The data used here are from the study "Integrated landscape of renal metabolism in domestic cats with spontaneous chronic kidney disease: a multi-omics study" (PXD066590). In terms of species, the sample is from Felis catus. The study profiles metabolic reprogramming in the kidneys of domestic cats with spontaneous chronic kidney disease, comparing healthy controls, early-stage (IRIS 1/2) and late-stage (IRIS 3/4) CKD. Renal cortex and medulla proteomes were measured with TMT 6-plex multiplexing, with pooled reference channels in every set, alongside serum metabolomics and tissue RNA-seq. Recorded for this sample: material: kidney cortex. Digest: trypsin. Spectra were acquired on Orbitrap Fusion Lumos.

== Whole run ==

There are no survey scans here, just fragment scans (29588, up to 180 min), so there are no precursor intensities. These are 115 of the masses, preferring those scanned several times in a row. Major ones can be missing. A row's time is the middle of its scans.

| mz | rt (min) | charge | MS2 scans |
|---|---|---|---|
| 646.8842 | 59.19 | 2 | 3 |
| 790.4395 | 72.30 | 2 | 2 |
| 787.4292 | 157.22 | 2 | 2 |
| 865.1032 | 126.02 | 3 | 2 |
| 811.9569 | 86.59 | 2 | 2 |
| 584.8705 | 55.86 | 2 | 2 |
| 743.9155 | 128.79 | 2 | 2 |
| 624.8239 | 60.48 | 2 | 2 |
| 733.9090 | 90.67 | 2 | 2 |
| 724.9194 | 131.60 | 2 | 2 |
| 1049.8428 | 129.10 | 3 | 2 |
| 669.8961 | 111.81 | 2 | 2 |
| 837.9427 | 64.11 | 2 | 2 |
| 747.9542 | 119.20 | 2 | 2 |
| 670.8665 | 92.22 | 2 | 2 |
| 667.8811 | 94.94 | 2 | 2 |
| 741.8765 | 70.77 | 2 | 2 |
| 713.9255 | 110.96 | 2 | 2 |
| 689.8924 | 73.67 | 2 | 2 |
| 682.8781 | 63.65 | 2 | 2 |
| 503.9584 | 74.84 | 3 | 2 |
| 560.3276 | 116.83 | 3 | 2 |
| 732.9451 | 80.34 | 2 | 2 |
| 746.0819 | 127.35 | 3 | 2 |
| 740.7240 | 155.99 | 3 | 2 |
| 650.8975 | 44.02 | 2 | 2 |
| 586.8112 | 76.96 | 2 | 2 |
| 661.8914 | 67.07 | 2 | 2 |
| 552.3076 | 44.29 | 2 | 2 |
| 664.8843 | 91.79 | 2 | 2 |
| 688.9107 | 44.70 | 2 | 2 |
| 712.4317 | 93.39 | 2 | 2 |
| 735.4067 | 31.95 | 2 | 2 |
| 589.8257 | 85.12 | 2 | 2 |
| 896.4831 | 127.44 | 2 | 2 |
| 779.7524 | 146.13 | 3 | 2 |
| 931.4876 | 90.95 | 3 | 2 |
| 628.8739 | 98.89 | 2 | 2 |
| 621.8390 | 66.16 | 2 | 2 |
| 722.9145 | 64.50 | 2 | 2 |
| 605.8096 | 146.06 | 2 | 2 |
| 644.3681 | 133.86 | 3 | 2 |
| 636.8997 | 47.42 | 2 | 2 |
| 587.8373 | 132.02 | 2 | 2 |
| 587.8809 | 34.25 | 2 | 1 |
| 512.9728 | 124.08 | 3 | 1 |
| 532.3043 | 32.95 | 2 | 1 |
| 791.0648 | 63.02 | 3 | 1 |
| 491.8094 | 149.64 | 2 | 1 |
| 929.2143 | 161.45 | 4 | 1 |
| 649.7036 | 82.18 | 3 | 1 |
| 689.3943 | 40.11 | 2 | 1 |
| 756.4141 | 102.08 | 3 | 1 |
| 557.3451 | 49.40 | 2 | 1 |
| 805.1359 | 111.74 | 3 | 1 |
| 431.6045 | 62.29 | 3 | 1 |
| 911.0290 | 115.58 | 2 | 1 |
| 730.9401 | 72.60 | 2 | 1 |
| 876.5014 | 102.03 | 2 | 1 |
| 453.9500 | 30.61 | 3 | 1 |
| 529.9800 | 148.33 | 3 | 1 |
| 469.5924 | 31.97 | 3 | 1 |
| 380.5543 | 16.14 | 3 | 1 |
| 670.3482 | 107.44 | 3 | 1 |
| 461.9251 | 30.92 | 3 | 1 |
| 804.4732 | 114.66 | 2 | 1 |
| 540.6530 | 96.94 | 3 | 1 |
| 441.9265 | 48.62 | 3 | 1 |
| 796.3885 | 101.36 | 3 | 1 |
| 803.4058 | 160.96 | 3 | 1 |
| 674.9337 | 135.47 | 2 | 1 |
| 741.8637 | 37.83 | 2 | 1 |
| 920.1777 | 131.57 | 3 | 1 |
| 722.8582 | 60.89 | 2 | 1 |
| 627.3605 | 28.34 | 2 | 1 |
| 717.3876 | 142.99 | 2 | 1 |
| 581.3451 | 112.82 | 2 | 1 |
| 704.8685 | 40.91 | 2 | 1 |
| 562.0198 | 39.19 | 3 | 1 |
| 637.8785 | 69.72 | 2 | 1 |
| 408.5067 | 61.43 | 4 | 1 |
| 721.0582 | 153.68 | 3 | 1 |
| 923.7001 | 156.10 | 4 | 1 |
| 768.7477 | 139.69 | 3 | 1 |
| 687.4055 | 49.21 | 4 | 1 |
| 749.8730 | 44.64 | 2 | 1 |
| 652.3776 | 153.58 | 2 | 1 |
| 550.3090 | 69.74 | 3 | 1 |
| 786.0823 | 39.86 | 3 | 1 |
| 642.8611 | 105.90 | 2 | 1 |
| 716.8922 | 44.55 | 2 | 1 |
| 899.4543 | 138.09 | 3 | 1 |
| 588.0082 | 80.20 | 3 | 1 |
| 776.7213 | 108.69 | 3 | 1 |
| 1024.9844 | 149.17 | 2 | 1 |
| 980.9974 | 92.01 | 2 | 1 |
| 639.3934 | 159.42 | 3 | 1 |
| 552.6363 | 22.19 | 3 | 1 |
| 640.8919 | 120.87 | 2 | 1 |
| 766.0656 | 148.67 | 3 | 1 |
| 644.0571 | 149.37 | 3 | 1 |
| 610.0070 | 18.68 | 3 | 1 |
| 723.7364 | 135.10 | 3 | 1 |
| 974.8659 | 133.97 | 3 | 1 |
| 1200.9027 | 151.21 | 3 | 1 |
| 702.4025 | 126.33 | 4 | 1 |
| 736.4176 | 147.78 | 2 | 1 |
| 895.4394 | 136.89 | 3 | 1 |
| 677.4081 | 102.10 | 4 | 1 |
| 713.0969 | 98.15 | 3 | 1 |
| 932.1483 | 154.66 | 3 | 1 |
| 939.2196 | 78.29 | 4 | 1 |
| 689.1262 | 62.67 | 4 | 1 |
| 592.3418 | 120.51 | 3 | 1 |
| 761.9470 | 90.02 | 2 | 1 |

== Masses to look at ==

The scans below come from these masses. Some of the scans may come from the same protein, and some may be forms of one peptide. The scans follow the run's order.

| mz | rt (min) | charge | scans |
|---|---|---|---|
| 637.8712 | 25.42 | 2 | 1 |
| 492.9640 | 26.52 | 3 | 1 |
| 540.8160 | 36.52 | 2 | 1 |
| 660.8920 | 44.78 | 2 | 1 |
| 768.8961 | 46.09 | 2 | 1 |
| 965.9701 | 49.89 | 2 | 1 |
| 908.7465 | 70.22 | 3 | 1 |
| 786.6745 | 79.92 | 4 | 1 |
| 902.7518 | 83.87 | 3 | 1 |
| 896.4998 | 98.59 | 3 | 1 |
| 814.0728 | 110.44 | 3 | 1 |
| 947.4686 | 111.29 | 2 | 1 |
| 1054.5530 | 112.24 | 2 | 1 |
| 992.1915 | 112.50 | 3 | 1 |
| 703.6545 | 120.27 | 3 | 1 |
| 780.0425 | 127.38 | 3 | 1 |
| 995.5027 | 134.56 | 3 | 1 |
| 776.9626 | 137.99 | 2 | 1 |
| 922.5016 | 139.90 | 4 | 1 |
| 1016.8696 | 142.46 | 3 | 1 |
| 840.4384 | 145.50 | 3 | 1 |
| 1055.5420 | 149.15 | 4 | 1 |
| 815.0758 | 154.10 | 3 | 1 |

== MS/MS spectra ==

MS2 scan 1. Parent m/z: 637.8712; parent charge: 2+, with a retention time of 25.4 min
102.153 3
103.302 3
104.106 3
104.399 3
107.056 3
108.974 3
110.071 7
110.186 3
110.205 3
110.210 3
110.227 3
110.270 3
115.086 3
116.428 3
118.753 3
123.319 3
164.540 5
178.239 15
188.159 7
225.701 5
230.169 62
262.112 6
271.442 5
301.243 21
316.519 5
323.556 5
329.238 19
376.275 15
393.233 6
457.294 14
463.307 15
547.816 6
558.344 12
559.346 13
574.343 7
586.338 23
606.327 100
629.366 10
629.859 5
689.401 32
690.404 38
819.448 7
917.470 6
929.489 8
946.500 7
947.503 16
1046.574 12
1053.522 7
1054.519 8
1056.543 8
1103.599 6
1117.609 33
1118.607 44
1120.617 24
Leading candidate: (tmt)-VQEPESK(tmt)
Chance of being right: 0.99
From: Amine oxidase (MAOA, A0ABI7VU70)
Peak identities:
376.275 → y1 +K(tmt)
463.307 → y2 +S
689.401 → y4 +PE
946.500 → y6 +QE
329.238 → b1 +(tmt)-V
457.294 → b2 +Q
586.338 → b3 +E
574.343 → y3-H2O
301.243 → a1
558.344 → a3
230.169 → whole tag

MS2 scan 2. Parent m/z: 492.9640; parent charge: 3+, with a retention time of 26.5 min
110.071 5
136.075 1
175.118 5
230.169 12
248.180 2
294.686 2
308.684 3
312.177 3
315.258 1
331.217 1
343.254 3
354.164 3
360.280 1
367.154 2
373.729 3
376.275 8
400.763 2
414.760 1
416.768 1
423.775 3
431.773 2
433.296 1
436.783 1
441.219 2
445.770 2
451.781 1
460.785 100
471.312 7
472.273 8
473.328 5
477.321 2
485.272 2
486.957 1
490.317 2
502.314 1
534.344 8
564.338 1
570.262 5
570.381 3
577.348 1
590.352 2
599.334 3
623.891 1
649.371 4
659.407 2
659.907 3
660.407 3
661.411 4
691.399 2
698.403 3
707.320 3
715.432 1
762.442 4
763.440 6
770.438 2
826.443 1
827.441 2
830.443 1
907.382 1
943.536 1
Leading candidate: (tmt)-RTEVLDGTK(tmt)
Chance of being right: 0.98
From: Cytochrome b-c1 complex subunit Rieske, mitochondrial (UQCRFS1, A0ABI7W692)
Peak identities:
376.275 → y1 +K(tmt)
477.321 → y2 +T
534.344 → y3 +G
649.371 → y4 +D
308.684 → b3^2+ +(tmt)-RTE
715.432 → b4 +V
414.760 → b5^2+ +L
943.536 → b6 +D
472.273 → b6^2+
599.334 → b3-NH3
698.403 → b4-NH3
486.957 → parent-H2O^3+
230.169 → whole tag

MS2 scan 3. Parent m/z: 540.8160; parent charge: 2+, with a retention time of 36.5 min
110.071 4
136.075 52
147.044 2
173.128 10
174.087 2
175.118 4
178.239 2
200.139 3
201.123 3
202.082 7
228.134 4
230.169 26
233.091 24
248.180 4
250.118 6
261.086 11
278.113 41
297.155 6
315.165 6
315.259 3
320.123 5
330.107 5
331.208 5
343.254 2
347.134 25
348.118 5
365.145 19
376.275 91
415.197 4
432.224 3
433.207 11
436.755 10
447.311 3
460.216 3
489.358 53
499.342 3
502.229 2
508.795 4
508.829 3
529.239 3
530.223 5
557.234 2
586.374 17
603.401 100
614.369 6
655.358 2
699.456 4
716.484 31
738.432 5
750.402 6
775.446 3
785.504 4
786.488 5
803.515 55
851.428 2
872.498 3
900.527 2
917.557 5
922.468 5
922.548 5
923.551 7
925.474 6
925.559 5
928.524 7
Leading candidate: YNSLNLK(tmt)
Chance of being right: 0.99
From: C-1-tetrahydrofolate synthase, cytoplasmic (MTHFD1, A0ABI8A560)
Peak identities:
376.275 → y1 +K(tmt)
489.358 → y2 +L
603.401 → y3 +N
716.484 → y4 +L
803.515 → y5 +S
917.557 → y6 +N
278.113 → b2 +YN
365.145 → b3 +S
586.374 → y3-NH3
699.456 → y4-NH3
785.504 → y5-H2O
786.488 → y5-NH3
900.527 → y6-NH3
261.086 → b2-NH3
347.134 → b3-H2O
348.118 → b3-NH3
460.216 → b4-H2O
250.118 → a2
173.128 → int SL-CO
174.087 → int NS-CO
200.139 → int LN-CO
201.123 → int SL
202.082 → int NS
228.134 → int LN
297.155 → int NSL-H2O
315.165 → int NSL
136.075 → imm(Y)
230.169 → whole tag

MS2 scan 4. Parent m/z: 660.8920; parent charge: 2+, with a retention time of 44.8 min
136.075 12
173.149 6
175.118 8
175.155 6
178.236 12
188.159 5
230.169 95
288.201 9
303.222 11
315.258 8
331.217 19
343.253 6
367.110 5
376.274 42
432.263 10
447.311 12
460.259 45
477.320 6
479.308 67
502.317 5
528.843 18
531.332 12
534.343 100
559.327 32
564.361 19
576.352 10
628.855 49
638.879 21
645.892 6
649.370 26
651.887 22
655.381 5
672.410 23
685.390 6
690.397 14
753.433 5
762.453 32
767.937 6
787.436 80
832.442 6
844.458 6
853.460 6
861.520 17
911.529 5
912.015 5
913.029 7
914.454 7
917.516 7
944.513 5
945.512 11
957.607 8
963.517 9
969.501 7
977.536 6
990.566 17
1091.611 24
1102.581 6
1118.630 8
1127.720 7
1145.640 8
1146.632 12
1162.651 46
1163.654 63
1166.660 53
Against scan 2, this peptide measures about 156.10 Da lighter. The peaks in common include that scan's y1, y2, y3 and y4. Shifted by that mass: scan 2's b4 to 559.327 (b3 here), b6 to 787.436 (b5 here).
Leading candidate: (tmt)-TEVLDGTK(tmt)
Chance of being right: 0.99
From: Cytochrome b-c1 complex subunit Rieske, mitochondrial (UQCRFS1, A0ABI7W692)
Peak identities:
376.274 → y1 +K(tmt)
477.320 → y2 +T
534.343 → y3 +G
649.370 → y4 +D
762.453 → y5 +L
861.520 → y6 +V
990.566 → y7 +E
331.217 → b1 +(tmt)-T
460.259 → b2 +E
559.327 → b3 +V
672.410 → b4 +L
787.436 → b5 +D
844.458 → b6 +G
945.512 → b7 +T
303.222 → a1
432.263 → a2
531.332 → a3
917.516 → a7
651.887 → parent-H2O^2+
230.169 → whole tag

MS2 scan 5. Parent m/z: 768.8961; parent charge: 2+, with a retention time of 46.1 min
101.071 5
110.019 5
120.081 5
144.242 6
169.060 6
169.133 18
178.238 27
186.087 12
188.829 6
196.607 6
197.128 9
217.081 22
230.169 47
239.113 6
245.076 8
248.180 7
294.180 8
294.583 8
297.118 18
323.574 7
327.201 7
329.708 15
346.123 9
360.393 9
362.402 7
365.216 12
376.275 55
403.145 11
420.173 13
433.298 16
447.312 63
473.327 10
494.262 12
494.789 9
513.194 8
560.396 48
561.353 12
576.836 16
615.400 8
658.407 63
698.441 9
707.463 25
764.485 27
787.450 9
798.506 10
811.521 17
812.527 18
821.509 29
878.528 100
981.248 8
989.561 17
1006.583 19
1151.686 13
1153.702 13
Leading candidate: TDEGQQGGGFLAK(tmt)
Chance of being right: 0.99
From: Cubilin (CUBN, A0ABI7YTC7)
Peak identities:
376.275 → y1 +K(tmt)
447.312 → y2 +A
560.396 → y3 +L
707.463 → y4 +F
764.485 → y5 +G
821.509 → y6 +G
878.528 → y7 +G
1006.583 → y8 +Q
217.081 → b2 +TD
346.123 → b3 +E
403.145 → b4 +G
989.561 → y8-NH3
513.194 → b5-H2O
186.087 → int GQ
245.076 → int DE
101.071 → imm(Q)
120.081 → imm(F)
230.169 → whole tag

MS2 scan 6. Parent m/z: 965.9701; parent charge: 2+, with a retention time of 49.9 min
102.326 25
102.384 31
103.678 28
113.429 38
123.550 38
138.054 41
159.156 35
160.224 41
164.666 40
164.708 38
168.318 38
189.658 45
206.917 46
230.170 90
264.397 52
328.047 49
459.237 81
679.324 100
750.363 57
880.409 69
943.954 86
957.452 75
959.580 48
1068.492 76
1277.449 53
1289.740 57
Leading candidate: (tmt)-NN(deam)GYAISTPTSEQYR
Chance of being right: 0.75
Also possible: (tmt)-N(deam)NGYAISTPTSEQYR, probability 0.05; something unlisted, probability 0.20
The fragments leave the site open.
From: 2-oxoisovalerate dehydrogenase subunit alpha (TMEM91, A0ABI7XAC1)
Peak identities, taking the likeliest candidate:
880.409 → y7
1068.492 → y9 +ST
459.237 → b2 +(tmt)-NN(deam)
679.324 → b4 +GY
750.363 → b5 +A
957.452 → parent-NH3^2+
230.170 → whole tag

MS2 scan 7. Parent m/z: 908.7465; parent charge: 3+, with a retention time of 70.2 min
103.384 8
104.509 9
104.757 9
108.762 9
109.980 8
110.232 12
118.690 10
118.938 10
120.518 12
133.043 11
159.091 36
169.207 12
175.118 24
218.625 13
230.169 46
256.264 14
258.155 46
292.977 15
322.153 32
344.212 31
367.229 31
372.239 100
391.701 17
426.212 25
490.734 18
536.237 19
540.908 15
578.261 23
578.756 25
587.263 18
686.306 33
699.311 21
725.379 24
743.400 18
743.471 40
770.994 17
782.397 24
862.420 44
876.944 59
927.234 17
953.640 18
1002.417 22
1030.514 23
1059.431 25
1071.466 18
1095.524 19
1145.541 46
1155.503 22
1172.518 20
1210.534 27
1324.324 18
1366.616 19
Leading candidate: (tmt)-HTQEGC(cam)ETWGVN(deam)GETGTLVDM(ox)R selected as M+1
Chance of being right: 0.55
Also possible: something unlisted, probability 0.45
From: T-complex protein 1 subunit gamma (CCT3, A0ABI7XF76), if the peptide is right
Peak identities:
175.118 → y1 +R
322.153 → y2 +M(ox)
367.229 → b1 +(tmt)-H
725.379 → b4 +TQE
782.397 → b5 +G
391.701 → b5^2+
1071.466 → b7 +C(cam)E
536.237 → b7^2+
1172.518 → b8 +T
258.155 → y2-CH4SO
743.400 → y7-CH4SO
1030.514 → y10-CH4SO
1145.541 → y11-CH4SO
1155.503 → b8-NH3
699.311 → b10-H2O^2+
133.043 → imm(C(cam))
159.091 → imm(W)
230.169 → whole tag

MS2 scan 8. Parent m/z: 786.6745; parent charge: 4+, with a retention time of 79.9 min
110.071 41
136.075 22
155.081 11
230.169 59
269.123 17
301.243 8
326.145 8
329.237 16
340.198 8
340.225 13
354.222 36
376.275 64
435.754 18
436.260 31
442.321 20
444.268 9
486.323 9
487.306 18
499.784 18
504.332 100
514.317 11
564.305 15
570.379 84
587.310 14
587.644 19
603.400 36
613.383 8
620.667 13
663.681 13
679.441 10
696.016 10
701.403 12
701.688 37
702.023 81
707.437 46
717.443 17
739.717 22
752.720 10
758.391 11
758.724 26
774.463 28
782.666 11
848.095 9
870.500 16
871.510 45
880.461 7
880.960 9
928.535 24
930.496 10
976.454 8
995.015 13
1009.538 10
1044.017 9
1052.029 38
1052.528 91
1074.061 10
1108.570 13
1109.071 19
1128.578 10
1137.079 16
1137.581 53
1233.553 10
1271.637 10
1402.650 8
Leading candidate: (tmt)-VLQHYQEC(cam)DK(tmt)VEDLGPGNVQK(tmt)
Chance of being right: 0.99
From: Mitochondrial carrier 2 (MTCH2, A0ABI7YAP6)
Peak identities:
376.275 → y1 +K(tmt)
504.332 → y2 +Q
603.400 → y3 +V
717.443 → y4 +N
774.463 → y5 +G
871.510 → y6 +P
436.260 → y6^2+
928.535 → y7 +G
1137.581 → y16^2+
758.724 → y16^3+
329.237 → b1 +(tmt)-V
442.321 → b2 +L
570.379 → b3 +Q
707.437 → b4 +H
354.222 → b4^2+
870.500 → b5 +Y
435.754 → b5^2+
499.784 → b6^2+ +Q
564.305 → b7^2+ +E
1402.650 → b9 +C(cam)D
880.461 → b10^2+ +K(tmt)
587.310 → b10^3+
1052.029 → b13^2+ +VED
701.688 → b13^3+
1108.570 → b14^2+ +L
1137.079 → b15^2+ +G
758.391 → b15^3+
486.323 → y2-H2O
487.306 → y2-NH3
301.243 → a1
679.441 → a4
155.081 → int GP
269.123 → int PGN
326.145 → int GPGN
701.403 → int DK(tmt)VE
110.071 → imm(H)
136.075 → imm(Y)
230.169 → whole tag
587.644 → b10^3+ M+1
702.023 → b13^3+ M+1
880.960 → b10^2+ M+1
1052.528 → b13^2+ M+1
1109.071 → b14^2+ M+1

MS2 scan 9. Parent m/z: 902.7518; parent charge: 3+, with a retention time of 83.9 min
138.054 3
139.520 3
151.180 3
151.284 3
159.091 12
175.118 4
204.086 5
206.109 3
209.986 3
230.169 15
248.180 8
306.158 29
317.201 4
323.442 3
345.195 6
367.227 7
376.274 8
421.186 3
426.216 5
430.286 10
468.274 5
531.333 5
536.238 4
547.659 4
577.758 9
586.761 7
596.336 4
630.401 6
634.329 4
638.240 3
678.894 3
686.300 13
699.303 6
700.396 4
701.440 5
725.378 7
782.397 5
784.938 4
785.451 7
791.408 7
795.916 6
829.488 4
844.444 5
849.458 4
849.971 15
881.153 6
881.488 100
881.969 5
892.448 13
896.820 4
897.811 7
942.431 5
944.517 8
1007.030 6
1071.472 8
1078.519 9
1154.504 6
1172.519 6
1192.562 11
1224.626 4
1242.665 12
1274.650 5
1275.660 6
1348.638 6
Leading candidate: (tmt)-HTQEGC(cam)ETWGVNGETGTLVDMR
Chance of being right: 0.99
From: T-complex protein 1 subunit gamma (CCT3, A0ABI7XF76)
Peak identities:
175.118 → y1 +R
306.158 → y2 +M
421.186 → y3 +D
791.408 → y7
892.448 → y8 +T
1078.519 → y10 +GE
1192.562 → y11 +N
1348.638 → y13 +GV
367.227 → b1 +(tmt)-H
468.274 → b2 +T
596.336 → b3 +Q
725.378 → b4 +E
782.397 → b5 +G
942.431 → b6 +C(cam)
1071.472 → b7 +E
536.238 → b7^2+
1172.519 → b8 +T
586.761 → b8^2+
1154.504 → b8-H2O
577.758 → b8-H2O^2+
699.303 → b10-H2O^2+
159.091 → imm(W)
230.169 → whole tag

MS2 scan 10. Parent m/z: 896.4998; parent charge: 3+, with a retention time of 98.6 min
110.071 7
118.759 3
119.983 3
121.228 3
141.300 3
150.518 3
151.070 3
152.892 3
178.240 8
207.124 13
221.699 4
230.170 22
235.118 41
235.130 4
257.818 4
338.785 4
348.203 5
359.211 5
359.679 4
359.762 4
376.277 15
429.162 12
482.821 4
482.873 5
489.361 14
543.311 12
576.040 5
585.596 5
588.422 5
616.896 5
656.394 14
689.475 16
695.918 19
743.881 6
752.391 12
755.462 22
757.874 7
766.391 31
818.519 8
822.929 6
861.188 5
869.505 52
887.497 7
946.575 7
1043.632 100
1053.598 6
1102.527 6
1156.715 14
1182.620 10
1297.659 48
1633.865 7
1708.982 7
Leading candidate: (tmt)-QGQIVNPSEDPHLPQETVLK(tmt)
Chance of being right: 0.99
From: 2-oxoisovalerate dehydrogenase subunit alpha (TMEM91, A0ABI7XAC1)
Peak identities:
376.277 → y1 +K(tmt)
489.361 → y2 +L
689.475 → y4 +TV
818.519 → y5 +E
946.575 → y6 +Q
1043.632 → y7 +P
1156.715 → y8 +L
695.918 → y10^2+ +PH
543.311 → b3 +(tmt)-QGQ
656.394 → b4 +I
755.462 → b5 +V
869.505 → b6 +N
1053.598 → b8 +PS
1297.659 → b10 +ED
766.391 → b12^2+ +PH
822.929 → b13^2+ +L
757.874 → b12-NH3^2+
207.124 → int PH-CO
235.118 → int PH
348.203 → int PHL
429.162 → int PSED
110.071 → imm(H)
230.170 → whole tag

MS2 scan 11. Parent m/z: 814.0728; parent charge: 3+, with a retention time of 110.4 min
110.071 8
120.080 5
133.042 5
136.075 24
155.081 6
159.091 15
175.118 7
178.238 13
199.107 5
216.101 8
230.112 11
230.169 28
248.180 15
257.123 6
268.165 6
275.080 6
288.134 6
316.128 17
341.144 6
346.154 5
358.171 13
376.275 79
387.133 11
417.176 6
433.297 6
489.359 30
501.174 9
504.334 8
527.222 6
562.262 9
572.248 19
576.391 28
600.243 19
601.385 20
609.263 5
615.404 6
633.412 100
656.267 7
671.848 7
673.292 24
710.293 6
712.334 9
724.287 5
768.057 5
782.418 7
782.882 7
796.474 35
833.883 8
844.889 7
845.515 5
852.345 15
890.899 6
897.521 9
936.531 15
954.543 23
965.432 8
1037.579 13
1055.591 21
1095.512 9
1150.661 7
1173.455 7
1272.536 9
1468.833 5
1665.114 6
Leading candidate: WETQQPEC(cam)GGVLTGTYGSIK(tmt)
Chance of being right: 0.99
From: Cubilin (CUBN, A0ABI7YTC7)
Peak identities:
376.275 → y1 +K(tmt)
489.359 → y2 +I
576.391 → y3 +S
633.412 → y4 +G
796.474 → y5 +Y
897.521 → y6 +T
954.543 → y7 +G
1055.591 → y8 +T
316.128 → b2 +WE
417.176 → b3 +T
673.292 → b5 +QQ
1173.455 → b10
1272.536 → b11 +V
615.404 → y4-H2O
936.531 → y7-H2O
1037.579 → y8-H2O
1150.661 → y9-H2O
527.222 → b4-H2O
656.267 → b5-NH3
288.134 → a2
230.112 → int TQ
257.123 → int QQ
275.080 → int C(cam)GG
358.171 → int TQQ
387.133 → int PEC(cam)
501.174 → int PEC(cam)GG
600.243 → int PEC(cam)GGV
133.042 → imm(C(cam))
136.075 → imm(Y)
159.091 → imm(W)
230.169 → whole tag

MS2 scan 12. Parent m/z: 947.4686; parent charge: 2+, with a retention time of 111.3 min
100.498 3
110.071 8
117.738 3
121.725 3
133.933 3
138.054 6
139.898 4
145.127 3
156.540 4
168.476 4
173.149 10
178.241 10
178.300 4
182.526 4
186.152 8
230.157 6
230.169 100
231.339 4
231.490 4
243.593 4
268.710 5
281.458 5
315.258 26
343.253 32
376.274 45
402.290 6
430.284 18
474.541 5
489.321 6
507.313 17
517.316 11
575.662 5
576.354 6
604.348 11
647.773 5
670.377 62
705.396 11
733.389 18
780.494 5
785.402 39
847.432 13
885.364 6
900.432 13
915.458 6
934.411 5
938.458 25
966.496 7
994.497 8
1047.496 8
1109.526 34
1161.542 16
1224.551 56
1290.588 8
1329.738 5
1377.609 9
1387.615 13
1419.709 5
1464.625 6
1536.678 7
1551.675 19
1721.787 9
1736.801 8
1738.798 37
Leading candidate: (tmt)-LSSSENFDDYMK(tmt)
Chance of being right: 0.99
From: Cytosolic fatty-acid binding proteins domain-containing protein (FABP4, A0ABI7W7X0)
Peak identities:
376.274 → y1 +K(tmt)
507.313 → y2 +M
670.377 → y3 +Y
785.402 → y4 +D
900.432 → y5 +D
1047.496 → y6 +F
1161.542 → y7 +N
1290.588 → y8 +E
1377.609 → y9 +S
1551.675 → y11 +SS
343.253 → b1 +(tmt)-L
430.284 → b2 +S
517.316 → b3 +S
604.348 → b4 +S
733.389 → b5 +E
847.432 → b6 +N
994.497 → b7 +F
1109.526 → b8 +D
1224.551 → b9 +D
1387.615 → b10 +Y
315.258 → a1
402.290 → a2
489.321 → a3
576.354 → a4
705.396 → a5
938.458 → parent-H2O^2+
230.169 → whole tag

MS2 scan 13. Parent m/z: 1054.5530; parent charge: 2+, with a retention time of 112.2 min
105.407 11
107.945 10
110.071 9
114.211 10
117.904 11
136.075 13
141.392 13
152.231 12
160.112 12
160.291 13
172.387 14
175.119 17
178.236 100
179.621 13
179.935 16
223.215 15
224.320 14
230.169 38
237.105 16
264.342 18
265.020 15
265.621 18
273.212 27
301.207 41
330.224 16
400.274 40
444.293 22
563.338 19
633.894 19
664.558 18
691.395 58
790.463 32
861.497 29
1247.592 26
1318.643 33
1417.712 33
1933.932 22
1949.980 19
Leading candidate: (tmt)-AVYQVAC(cam)GGELTGEGVIR
Chance of being right: 0.90
From: Cubilin (CUBN, A0ABI7YTC7)
Peak identities:
175.119 → y1 +R
444.293 → y4 +GVI
1247.592 → y12
1318.643 → y13 +A
1417.712 → y14 +V
301.207 → b1 +(tmt)-A
400.274 → b2 +V
563.338 → b3 +Y
691.395 → b4 +Q
790.463 → b5 +V
861.497 → b6 +A
273.212 → a1
136.075 → imm(Y)
230.169 → whole tag

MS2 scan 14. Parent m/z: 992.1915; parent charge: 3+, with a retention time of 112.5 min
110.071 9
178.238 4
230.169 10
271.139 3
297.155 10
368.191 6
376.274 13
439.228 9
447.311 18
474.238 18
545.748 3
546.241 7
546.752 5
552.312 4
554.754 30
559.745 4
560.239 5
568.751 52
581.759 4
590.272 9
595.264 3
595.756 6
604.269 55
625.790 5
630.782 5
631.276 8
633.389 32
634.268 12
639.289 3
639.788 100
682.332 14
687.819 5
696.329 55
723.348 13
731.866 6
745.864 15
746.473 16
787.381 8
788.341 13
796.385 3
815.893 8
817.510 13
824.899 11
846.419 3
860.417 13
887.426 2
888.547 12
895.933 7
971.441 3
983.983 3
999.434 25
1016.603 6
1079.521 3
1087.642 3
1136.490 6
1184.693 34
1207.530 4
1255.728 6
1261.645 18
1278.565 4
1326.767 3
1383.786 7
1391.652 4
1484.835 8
Leading candidate: (tmt)-EDC(cam)PGPNHAALVTGAAPAQAALWAK(tmt)
Chance of being right: 0.99
From: Nicotinate-nucleotide pyrophosphorylase [carboxylating] (QPRT, A0ABI8AAB2)
Peak identities:
376.274 → y1 +K(tmt)
447.311 → y2 +A
633.389 → y3 +W
746.473 → y4 +L
817.510 → y5 +A
888.547 → y6 +A
1016.603 → y7 +Q
1087.642 → y8 +A
1184.693 → y9 +P
1255.728 → y10 +A
1326.767 → y11 +A
1383.786 → y12 +G
1484.835 → y13 +T
474.238 → b2 +(tmt)-ED
634.268 → b3 +C(cam)
788.341 → b5 +PG
999.434 → b7 +PN
1136.490 → b8 +H
568.751 → b8^2+
1207.530 → b9 +A
604.269 → b9^2+
1278.565 → b10 +A
639.788 → b10^2+
1391.652 → b11 +L
696.329 → b11^2+
745.864 → b12^2+ +V
796.385 → b13^2+ +T
824.899 → b14^2+ +G
860.417 → b15^2+ +A
895.933 → b16^2+ +A
1079.521 → b20^2+
559.745 → b8-H2O^2+
560.239 → b8-NH3^2+
595.264 → b9-H2O^2+
595.756 → b9-NH3^2+
630.782 → b10-H2O^2+
631.276 → b10-NH3^2+
687.819 → b11-NH3^2+
787.381 → b13-H2O^2+
815.893 → b14-H2O^2+
887.426 → b16-NH3^2+
971.441 → a7
271.139 → int AQA
297.155 → int PAQ
368.191 → int APAQ
439.228 → int PAQAA
552.312 → int PAQAAL
110.071 → imm(H)
230.169 → whole tag

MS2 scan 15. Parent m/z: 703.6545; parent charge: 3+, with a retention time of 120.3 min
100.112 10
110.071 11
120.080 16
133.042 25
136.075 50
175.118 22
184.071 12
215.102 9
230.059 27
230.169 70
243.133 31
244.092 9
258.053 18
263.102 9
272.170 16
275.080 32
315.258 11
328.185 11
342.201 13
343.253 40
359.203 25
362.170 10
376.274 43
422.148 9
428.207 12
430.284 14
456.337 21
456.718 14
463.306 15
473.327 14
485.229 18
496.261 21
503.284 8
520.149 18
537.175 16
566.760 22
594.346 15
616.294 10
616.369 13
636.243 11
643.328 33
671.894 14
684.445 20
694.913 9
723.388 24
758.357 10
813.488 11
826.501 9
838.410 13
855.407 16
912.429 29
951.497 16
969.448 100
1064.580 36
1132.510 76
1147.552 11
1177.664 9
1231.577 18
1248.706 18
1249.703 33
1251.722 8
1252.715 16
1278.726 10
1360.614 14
Leading candidate: C(cam)NFDVLEVYGGPDFHSPR
Chance of being right: 0.99
From: Cubilin (CUBN, A0ABI7YTC7)
Peak identities:
175.118 → y1 +R
272.170 → y2 +P
359.203 → y3 +S
496.261 → y4 +H
643.328 → y5 +F
758.357 → y6 +D
855.407 → y7 +P
428.207 → y7^2+
912.429 → y8 +G
456.718 → y8^2+
969.448 → y9 +G
485.229 → y9^2+
1132.510 → y10 +Y
566.760 → y10^2+
1231.577 → y11 +V
616.294 → y11^2+
1360.614 → y12 +E
275.080 → b2 +C(cam)N
422.148 → b3 +F
537.175 → b4 +D
636.243 → b5 +V
258.053 → b2-NH3
520.149 → b4-NH3
133.042 → a1
215.102 → int DV
243.133 → int LE
263.102 → int FD
328.185 → int DVL
342.201 → int VLE
362.170 → int FDV
110.071 → imm(H)
120.080 → imm(F)
136.075 → imm(Y)

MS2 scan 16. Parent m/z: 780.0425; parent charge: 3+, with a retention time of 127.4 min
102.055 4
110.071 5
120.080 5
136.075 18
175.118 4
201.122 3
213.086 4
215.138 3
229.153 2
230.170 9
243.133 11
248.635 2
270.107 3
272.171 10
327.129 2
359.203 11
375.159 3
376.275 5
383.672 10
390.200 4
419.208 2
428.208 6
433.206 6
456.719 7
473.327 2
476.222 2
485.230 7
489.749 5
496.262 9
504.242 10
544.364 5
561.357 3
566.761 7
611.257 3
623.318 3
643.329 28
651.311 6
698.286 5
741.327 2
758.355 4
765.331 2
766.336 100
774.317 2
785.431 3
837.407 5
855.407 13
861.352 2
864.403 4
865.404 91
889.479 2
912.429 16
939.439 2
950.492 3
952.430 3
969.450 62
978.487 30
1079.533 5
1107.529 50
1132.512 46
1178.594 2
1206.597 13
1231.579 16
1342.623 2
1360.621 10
Against scan 15, the neutral mass is about 229.16 Da heavier. The peaks in common include scan 15's y8, y8^2+, y9, y9^2+, y10, y10^2+, y11 and y12. Shifted by that mass: scan 15's b2 to 504.242, b3 to 651.311, b4 to 766.336, b5 to 865.404.
Leading candidate: (tmt)-C(cam)NFDVLEVYGGPDFHSPR
Chance of being right: 0.99
From: Cubilin (CUBN, A0ABI7YTC7)
Peak identities:
175.118 → y1 +R
272.171 → y2 +P
359.203 → y3 +S
496.262 → y4 +H
248.635 → y4^2+
643.329 → y5 +F
758.355 → y6 +D
855.407 → y7 +P
428.208 → y7^2+
912.429 → y8 +G
456.719 → y8^2+
969.450 → y9 +G
485.230 → y9^2+
1132.512 → y10 +Y
566.761 → y10^2+
1231.579 → y11 +V
1360.621 → y12 +E
390.200 → b1 +(tmt)-C(cam)
504.242 → b2 +N
651.311 → b3 +F
766.336 → b4 +D
865.404 → b5 +V
978.487 → b6 +L
1107.529 → b7 +E
1206.597 → b8 +V
741.327 → y6-NH3
952.430 → y9-NH3
476.222 → y9-H2O^2+
1342.623 → y12-H2O
623.318 → a3
837.407 → a5
950.492 → a6
1079.533 → a7
213.086 → int PD
215.138 → int LE-CO
243.133 → int LE
270.107 → int GPD
327.129 → int GGPD
102.055 → imm(E)
110.071 → imm(H)
120.080 → imm(F)
136.075 → imm(Y)
230.170 → whole tag

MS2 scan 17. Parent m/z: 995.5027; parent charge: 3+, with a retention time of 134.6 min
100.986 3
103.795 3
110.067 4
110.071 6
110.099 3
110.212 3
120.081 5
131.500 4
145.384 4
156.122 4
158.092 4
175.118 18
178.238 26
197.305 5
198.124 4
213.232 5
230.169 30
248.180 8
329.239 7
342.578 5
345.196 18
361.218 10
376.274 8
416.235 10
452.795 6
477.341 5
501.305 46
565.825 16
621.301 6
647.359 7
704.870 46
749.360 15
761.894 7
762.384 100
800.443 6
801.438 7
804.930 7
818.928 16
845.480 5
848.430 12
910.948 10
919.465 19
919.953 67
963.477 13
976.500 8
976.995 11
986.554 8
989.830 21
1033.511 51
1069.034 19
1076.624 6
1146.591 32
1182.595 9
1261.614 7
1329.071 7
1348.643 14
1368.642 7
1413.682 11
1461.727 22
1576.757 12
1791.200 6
Leading candidate: (tmt)-DALK(tmt)DEYDDLSDLNAVQMESVR
Chance of being right: 0.99
From: Cytochrome b5 heme-binding domain-containing protein (PGRMC2, A0ABI7XCH6)
Peak identities:
175.118 → y1 +R
361.218 → y3 +SV
621.301 → y5 +ME
749.360 → y6 +Q
848.430 → y7 +V
919.465 → y8 +A
1033.511 → y9 +N
1146.591 → y10 +L
1261.614 → y11 +D
1348.643 → y12 +S
1461.727 → y13 +L
1576.757 → y14 +D
345.196 → b1 +(tmt)-D
416.235 → b2 +A
501.305 → b5^2+ +LK(tmt)D
565.825 → b6^2+ +E
647.359 → b7^2+ +Y
704.870 → b8^2+ +D
762.384 → b9^2+ +D
818.928 → b10^2+ +L
919.953 → b12^2+ +SD
976.500 → b13^2+ +L
1069.034 → b15^2+ +NA
1182.595 → b17^2+ +VQ
158.092 → y1-NH3
910.948 → b12-H2O^2+
989.830 → parent-NH3^3+
230.169 → whole tag
976.995 → b13^2+ M+1

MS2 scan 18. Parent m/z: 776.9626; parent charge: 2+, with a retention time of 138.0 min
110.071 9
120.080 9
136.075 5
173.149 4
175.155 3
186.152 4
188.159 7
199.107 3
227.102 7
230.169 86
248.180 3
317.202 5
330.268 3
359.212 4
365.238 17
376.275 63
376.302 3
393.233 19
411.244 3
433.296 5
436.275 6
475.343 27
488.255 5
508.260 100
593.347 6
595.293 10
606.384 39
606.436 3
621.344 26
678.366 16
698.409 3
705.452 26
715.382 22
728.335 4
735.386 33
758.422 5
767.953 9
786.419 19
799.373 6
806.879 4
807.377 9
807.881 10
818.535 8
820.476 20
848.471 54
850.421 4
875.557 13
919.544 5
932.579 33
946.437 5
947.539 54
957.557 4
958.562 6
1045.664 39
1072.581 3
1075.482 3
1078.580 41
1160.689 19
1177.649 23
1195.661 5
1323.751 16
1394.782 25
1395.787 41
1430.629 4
Leading candidate: (tmt)-YDLGGLVMVK(tmt)
Chance of being right: 0.99
From: Nicotinate-nucleotide pyrophosphorylase [carboxylating] (QPRT, A0ABI8AAB2)
Peak identities:
376.275 → y1 +K(tmt)
475.343 → y2 +V
606.384 → y3 +M
705.452 → y4 +V
818.535 → y5 +L
875.557 → y6 +G
932.579 → y7 +G
1045.664 → y8 +L
1160.689 → y9 +D
393.233 → b1 +(tmt)-Y
508.260 → b2 +D
621.344 → b3 +L
678.366 → b4 +G
735.386 → b5 +G
848.471 → b6 +L
947.539 → b7 +V
1078.580 → b8 +M
1177.649 → b9 +V
365.238 → a1
593.347 → a3
820.476 → a6
919.544 → a7
767.953 → parent-H2O^2+
136.075 → imm(Y)
230.169 → whole tag

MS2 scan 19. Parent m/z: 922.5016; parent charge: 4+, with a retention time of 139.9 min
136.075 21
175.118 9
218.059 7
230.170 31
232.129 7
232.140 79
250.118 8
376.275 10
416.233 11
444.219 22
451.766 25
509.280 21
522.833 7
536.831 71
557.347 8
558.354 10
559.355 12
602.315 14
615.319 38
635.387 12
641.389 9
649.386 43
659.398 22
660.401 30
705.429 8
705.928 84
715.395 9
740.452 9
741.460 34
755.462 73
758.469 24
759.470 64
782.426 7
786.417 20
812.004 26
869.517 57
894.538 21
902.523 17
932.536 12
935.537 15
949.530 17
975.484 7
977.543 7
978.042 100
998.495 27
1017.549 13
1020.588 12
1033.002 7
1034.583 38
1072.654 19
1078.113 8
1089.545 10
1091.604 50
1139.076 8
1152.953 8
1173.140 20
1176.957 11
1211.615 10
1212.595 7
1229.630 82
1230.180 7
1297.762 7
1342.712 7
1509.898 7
Leading candidate: (tmt)-GEWIK(tmt)PGAIVIDC(cam)GINYIPDDTK(tmt)PN(deam)GR
Chance of being right: 0.98
From: C-1-tetrahydrofolate synthase, cytoplasmic (MTHFD1, A0ABI8A560)
Peak identities:
175.118 → y1 +R
232.140 → y2 +G
444.219 → y4 +PN(deam)
902.523 → y6 +TK(tmt)
451.766 → y6^2+
1017.549 → y7 +D
509.280 → y7^2+
1229.630 → y9 +PD
615.319 → y9^2+
1342.712 → y10 +I
975.484 → y15^2+
1033.002 → y16^2+ +D
1089.545 → y17^2+ +I
1139.076 → y18^2+ +V
416.233 → b2 +(tmt)-GE
602.315 → b3 +W
715.395 → b4 +I
1072.654 → b5 +K(tmt)
536.831 → b5^2+
1297.762 → b8 +PGA
649.386 → b8^2+
705.928 → b9^2+ +I
755.462 → b10^2+ +V
812.004 → b11^2+ +I
869.517 → b12^2+ +D
949.530 → b13^2+ +C(cam)
978.042 → b14^2+ +G
1034.583 → b15^2+ +I
1091.604 → b16^2+ +N
1173.140 → b17^2+ +Y
1211.615 → y9-H2O
1212.595 → y9-NH3
218.059 → int C(cam)G
786.417 → int PDDTK(tmt)
136.075 → imm(Y)
230.170 → whole tag

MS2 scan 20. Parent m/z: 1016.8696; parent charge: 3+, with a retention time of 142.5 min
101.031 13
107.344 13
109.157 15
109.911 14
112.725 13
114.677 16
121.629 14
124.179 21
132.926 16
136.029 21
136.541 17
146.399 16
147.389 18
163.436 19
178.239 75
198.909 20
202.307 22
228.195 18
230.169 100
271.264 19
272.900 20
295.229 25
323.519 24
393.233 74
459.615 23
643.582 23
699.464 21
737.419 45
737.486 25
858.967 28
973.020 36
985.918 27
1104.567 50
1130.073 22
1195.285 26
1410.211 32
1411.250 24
Leading candidate: (tmt)-YPALTK(tmt)PEN(deam)QDIDWTLLEGETR
Chance of being right: 0.55
Also possible: something unlisted, probability 0.45
From: Plastin-3 (PLS3, A0ABI7VY50), if the peptide is right
Peak identities:
1104.567 → y9
393.233 → b1 +(tmt)-Y
737.419 → b9^2+
858.967 → b11^2+ +QD
973.020 → b13^2+ +ID
230.169 → whole tag

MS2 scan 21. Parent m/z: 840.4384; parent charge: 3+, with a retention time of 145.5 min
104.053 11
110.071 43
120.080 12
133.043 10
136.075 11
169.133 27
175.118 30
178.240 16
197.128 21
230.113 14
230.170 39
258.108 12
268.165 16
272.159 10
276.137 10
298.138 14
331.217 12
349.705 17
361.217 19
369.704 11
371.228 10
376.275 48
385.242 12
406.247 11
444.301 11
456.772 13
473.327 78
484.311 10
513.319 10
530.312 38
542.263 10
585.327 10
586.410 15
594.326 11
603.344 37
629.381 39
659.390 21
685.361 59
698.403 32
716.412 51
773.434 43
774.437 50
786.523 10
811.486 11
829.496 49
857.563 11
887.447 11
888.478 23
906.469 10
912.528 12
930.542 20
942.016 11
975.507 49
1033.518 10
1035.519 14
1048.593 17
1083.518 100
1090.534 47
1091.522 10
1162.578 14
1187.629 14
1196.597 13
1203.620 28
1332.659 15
Leading candidate: (tmt)-SVNVSLTQEELDSGLDELSVR
Chance of being right: 0.99
From: A-kinase anchor protein 2 C-terminal domain-containing protein (PALM2AKAP2, A0ABI7WIE6)
Peak identities:
175.118 → y1 +R
361.217 → y3 +SV
603.344 → y5 +EL
888.478 → y8 +GLD
975.507 → y9 +S
1090.534 → y10 +D
1203.620 → y11 +L
1332.659 → y12 +E
530.312 → b3 +(tmt)-SVN
629.381 → b4 +V
716.412 → b5 +S
829.496 → b6 +L
930.542 → b7 +T
698.403 → b5-H2O
811.486 → b6-H2O
912.528 → b7-H2O
230.170 → whole tag

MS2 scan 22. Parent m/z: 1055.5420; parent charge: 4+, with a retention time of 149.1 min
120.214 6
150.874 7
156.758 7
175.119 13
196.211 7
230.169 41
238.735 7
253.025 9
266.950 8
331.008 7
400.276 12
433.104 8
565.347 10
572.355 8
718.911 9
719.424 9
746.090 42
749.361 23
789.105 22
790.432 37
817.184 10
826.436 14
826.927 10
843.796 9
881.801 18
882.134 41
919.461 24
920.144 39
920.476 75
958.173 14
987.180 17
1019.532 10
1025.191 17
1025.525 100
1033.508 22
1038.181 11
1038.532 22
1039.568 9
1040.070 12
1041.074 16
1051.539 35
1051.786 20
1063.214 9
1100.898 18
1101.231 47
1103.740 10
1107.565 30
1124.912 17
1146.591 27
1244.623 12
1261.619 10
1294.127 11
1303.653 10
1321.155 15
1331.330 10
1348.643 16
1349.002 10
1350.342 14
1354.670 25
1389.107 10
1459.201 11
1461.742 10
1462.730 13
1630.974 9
Compared with scan 17, the neutral mass is about 1234.65 Da heavier. Shared peaks include that scan's y1, y6, y8, y9, y10, y11, y12 and y13.
Leading candidate: (tmt)-GLATFC(cam)LDK(tmt)DALK(tmt)DEYDDLSDLNAVQMESVR
Chance of being right: 0.99
From: Cytochrome b5 heme-binding domain-containing protein (PGRMC2, A0ABI7XCH6)
Peak identities:
175.119 → y1 +R
749.361 → y6
919.461 → y8 +AV
1033.508 → y9 +N
1146.591 → y10 +L
1261.619 → y11 +D
1348.643 → y12 +S
1461.742 → y13 +L
1038.181 → y23^3+
400.276 → b2 +(tmt)-GL
572.355 → b4 +AT
719.424 → b5 +F
1107.565 → b8 +C(cam)LD
790.432 → b10^2+ +K(tmt)D
746.090 → b14^3+
789.105 → b15^3+ +E
881.801 → b17^3+ +YD
920.144 → b18^3+ +D
1025.191 → b21^3+ +LSD
1100.898 → b23^3+ +LN
1349.002 → b30^3+
230.169 → whole tag
882.134 → b17^3+ M+1
920.476 → b18^3+ M+1
1101.231 → b23^3+ M+1

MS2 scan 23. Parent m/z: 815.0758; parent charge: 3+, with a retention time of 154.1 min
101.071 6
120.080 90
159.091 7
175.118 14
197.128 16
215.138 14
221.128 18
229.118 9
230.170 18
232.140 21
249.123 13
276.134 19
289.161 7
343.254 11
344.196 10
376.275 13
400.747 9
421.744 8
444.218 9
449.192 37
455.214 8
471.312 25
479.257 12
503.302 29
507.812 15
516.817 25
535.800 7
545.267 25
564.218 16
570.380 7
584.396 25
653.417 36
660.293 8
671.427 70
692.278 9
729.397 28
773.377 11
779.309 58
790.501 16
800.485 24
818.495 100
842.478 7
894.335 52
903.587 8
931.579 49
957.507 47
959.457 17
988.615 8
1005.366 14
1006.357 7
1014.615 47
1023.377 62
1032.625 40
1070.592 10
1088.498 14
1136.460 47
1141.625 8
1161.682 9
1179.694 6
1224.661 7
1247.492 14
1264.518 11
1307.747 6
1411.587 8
Leading candidate: (tmt)-LQLSFITFQLEDSQDC(cam)NR
Chance of being right: 0.99
From: Cubilin (CUBN, A0ABI7YTC7)
Peak identities:
175.118 → y1 +R
289.161 → y2 +N
449.192 → y3 +C(cam)
564.218 → y4 +D
692.278 → y5 +Q
779.309 → y6 +S
894.335 → y7 +D
1023.377 → y8 +E
1136.460 → y9 +L
1264.518 → y10 +Q
1411.587 → y11 +F
343.254 → b1 +(tmt)-L
471.312 → b2 +Q
584.396 → b3 +L
671.427 → b4 +S
818.495 → b5 +F
931.579 → b6 +I
1032.625 → b7 +T
1179.694 → b8 +F
1307.747 → b9 +Q
1005.366 → y8-H2O
1006.357 → y8-NH3
1247.492 → y10-NH3
653.417 → b4-H2O
800.485 → b5-H2O
1014.615 → b7-H2O
1161.682 → b8-H2O
790.501 → a5
903.587 → a6
197.128 → int IT-H2O
215.138 → int IT
221.128 → int TF-CO
249.123 → int TF
276.134 → int FQ
101.071 → imm(Q)
120.080 → imm(F)
230.170 → whole tag

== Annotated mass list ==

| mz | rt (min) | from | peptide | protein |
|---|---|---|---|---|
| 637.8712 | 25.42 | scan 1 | (tmt)-VQEPESK(tmt) | MAOA |
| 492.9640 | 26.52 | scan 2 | (tmt)-RTEVLDGTK(tmt) | UQCRFS1 |
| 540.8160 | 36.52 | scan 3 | YNSLNLK(tmt) | MTHFD1 |
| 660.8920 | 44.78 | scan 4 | (tmt)-TEVLDGTK(tmt) | UQCRFS1 |
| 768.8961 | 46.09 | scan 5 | TDEGQQGGGFLAK(tmt) | CUBN |
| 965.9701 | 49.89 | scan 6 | (tmt)-NN(deam)GYAISTPTSEQYR (site uncertain) | TMEM91 |
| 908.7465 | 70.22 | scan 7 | (tmt)-HTQEGC(cam)ETWGVN(deam)GETGTLVDM(ox)R selected as M+1 (uncertain) | CCT3, if the peptide is right |
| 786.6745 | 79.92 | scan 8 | (tmt)-VLQHYQEC(cam)DK(tmt)VEDLGPGNVQK(tmt) | MTCH2 |
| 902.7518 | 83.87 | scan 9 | (tmt)-HTQEGC(cam)ETWGVNGETGTLVDMR | CCT3 |
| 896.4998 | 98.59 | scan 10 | (tmt)-QGQIVNPSEDPHLPQETVLK(tmt) | TMEM91 |
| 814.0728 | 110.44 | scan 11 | WETQQPEC(cam)GGVLTGTYGSIK(tmt) | CUBN |
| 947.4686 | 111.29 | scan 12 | (tmt)-LSSSENFDDYMK(tmt) | FABP4 |
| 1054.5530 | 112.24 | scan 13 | (tmt)-AVYQVAC(cam)GGELTGEGVIR | CUBN |
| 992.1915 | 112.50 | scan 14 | (tmt)-EDC(cam)PGPNHAALVTGAAPAQAALWAK(tmt) | QPRT |
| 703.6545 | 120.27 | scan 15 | C(cam)NFDVLEVYGGPDFHSPR | CUBN |
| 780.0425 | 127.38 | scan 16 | (tmt)-C(cam)NFDVLEVYGGPDFHSPR | CUBN |
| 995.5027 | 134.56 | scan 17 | (tmt)-DALK(tmt)DEYDDLSDLNAVQMESVR | PGRMC2 |
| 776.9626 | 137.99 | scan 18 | (tmt)-YDLGGLVMVK(tmt) | QPRT |
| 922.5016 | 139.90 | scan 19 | (tmt)-GEWIK(tmt)PGAIVIDC(cam)GINYIPDDTK(tmt)PN(deam)GR | MTHFD1 |
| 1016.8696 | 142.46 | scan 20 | (tmt)-YPALTK(tmt)PEN(deam)QDIDWTLLEGETR (uncertain) | PLS3, if the peptide is right |
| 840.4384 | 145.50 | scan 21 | (tmt)-SVNVSLTQEELDSGLDELSVR | PALM2AKAP2 |
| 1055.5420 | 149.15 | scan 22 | (tmt)-GLATFC(cam)LDK(tmt)DALK(tmt)DEYDDLSDLNAVQMESVR | PGRMC2 |
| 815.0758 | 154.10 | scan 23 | (tmt)-LQLSFITFQLEDSQDC(cam)NR | CUBN |

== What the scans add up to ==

- Scans 2 and 4: 2 peptides of Cytochrome b-c1 complex subunit Rieske, mitochondrial (UQCRFS1, A0ABI7W692). These scans cover residues 93-101 of its 274 residues.
- Scans 3 and 19: 2 peptides of C-1-tetrahydrofolate synthase, cytoplasmic (MTHFD1, A0ABI8A560). These scans cover residues 224-250 and 307-313 of its 935 residues.
- Scans 5, 11, 13, 15, 16 and 23: 5 peptides of Cubilin (CUBN, A0ABI7YTC7). These scans cover residues 580-599, 807-824, 1258-1270, 1441-1458 and 1773-1790 of its 3620 residues.
- Scans 6 and 10: 2 peptides of 2-oxoisovalerate dehydrogenase subunit alpha (TMEM91, A0ABI7XAC1). These scans cover residues 184-203 and 365-379 of its 544 residues.
- Scans 14 and 18: 2 peptides of Nicotinate-nucleotide pyrophosphorylase [carboxylating] (QPRT, A0ABI8AAB2). These scans cover residues 30-54 and 167-176 of its 304 residues.
- Scans 17 and 22: 2 peptides of Cytochrome b5 heme-binding domain-containing protein (PGRMC2, A0ABI7XCH6). These scans cover residues 186-216 of its 255 residues.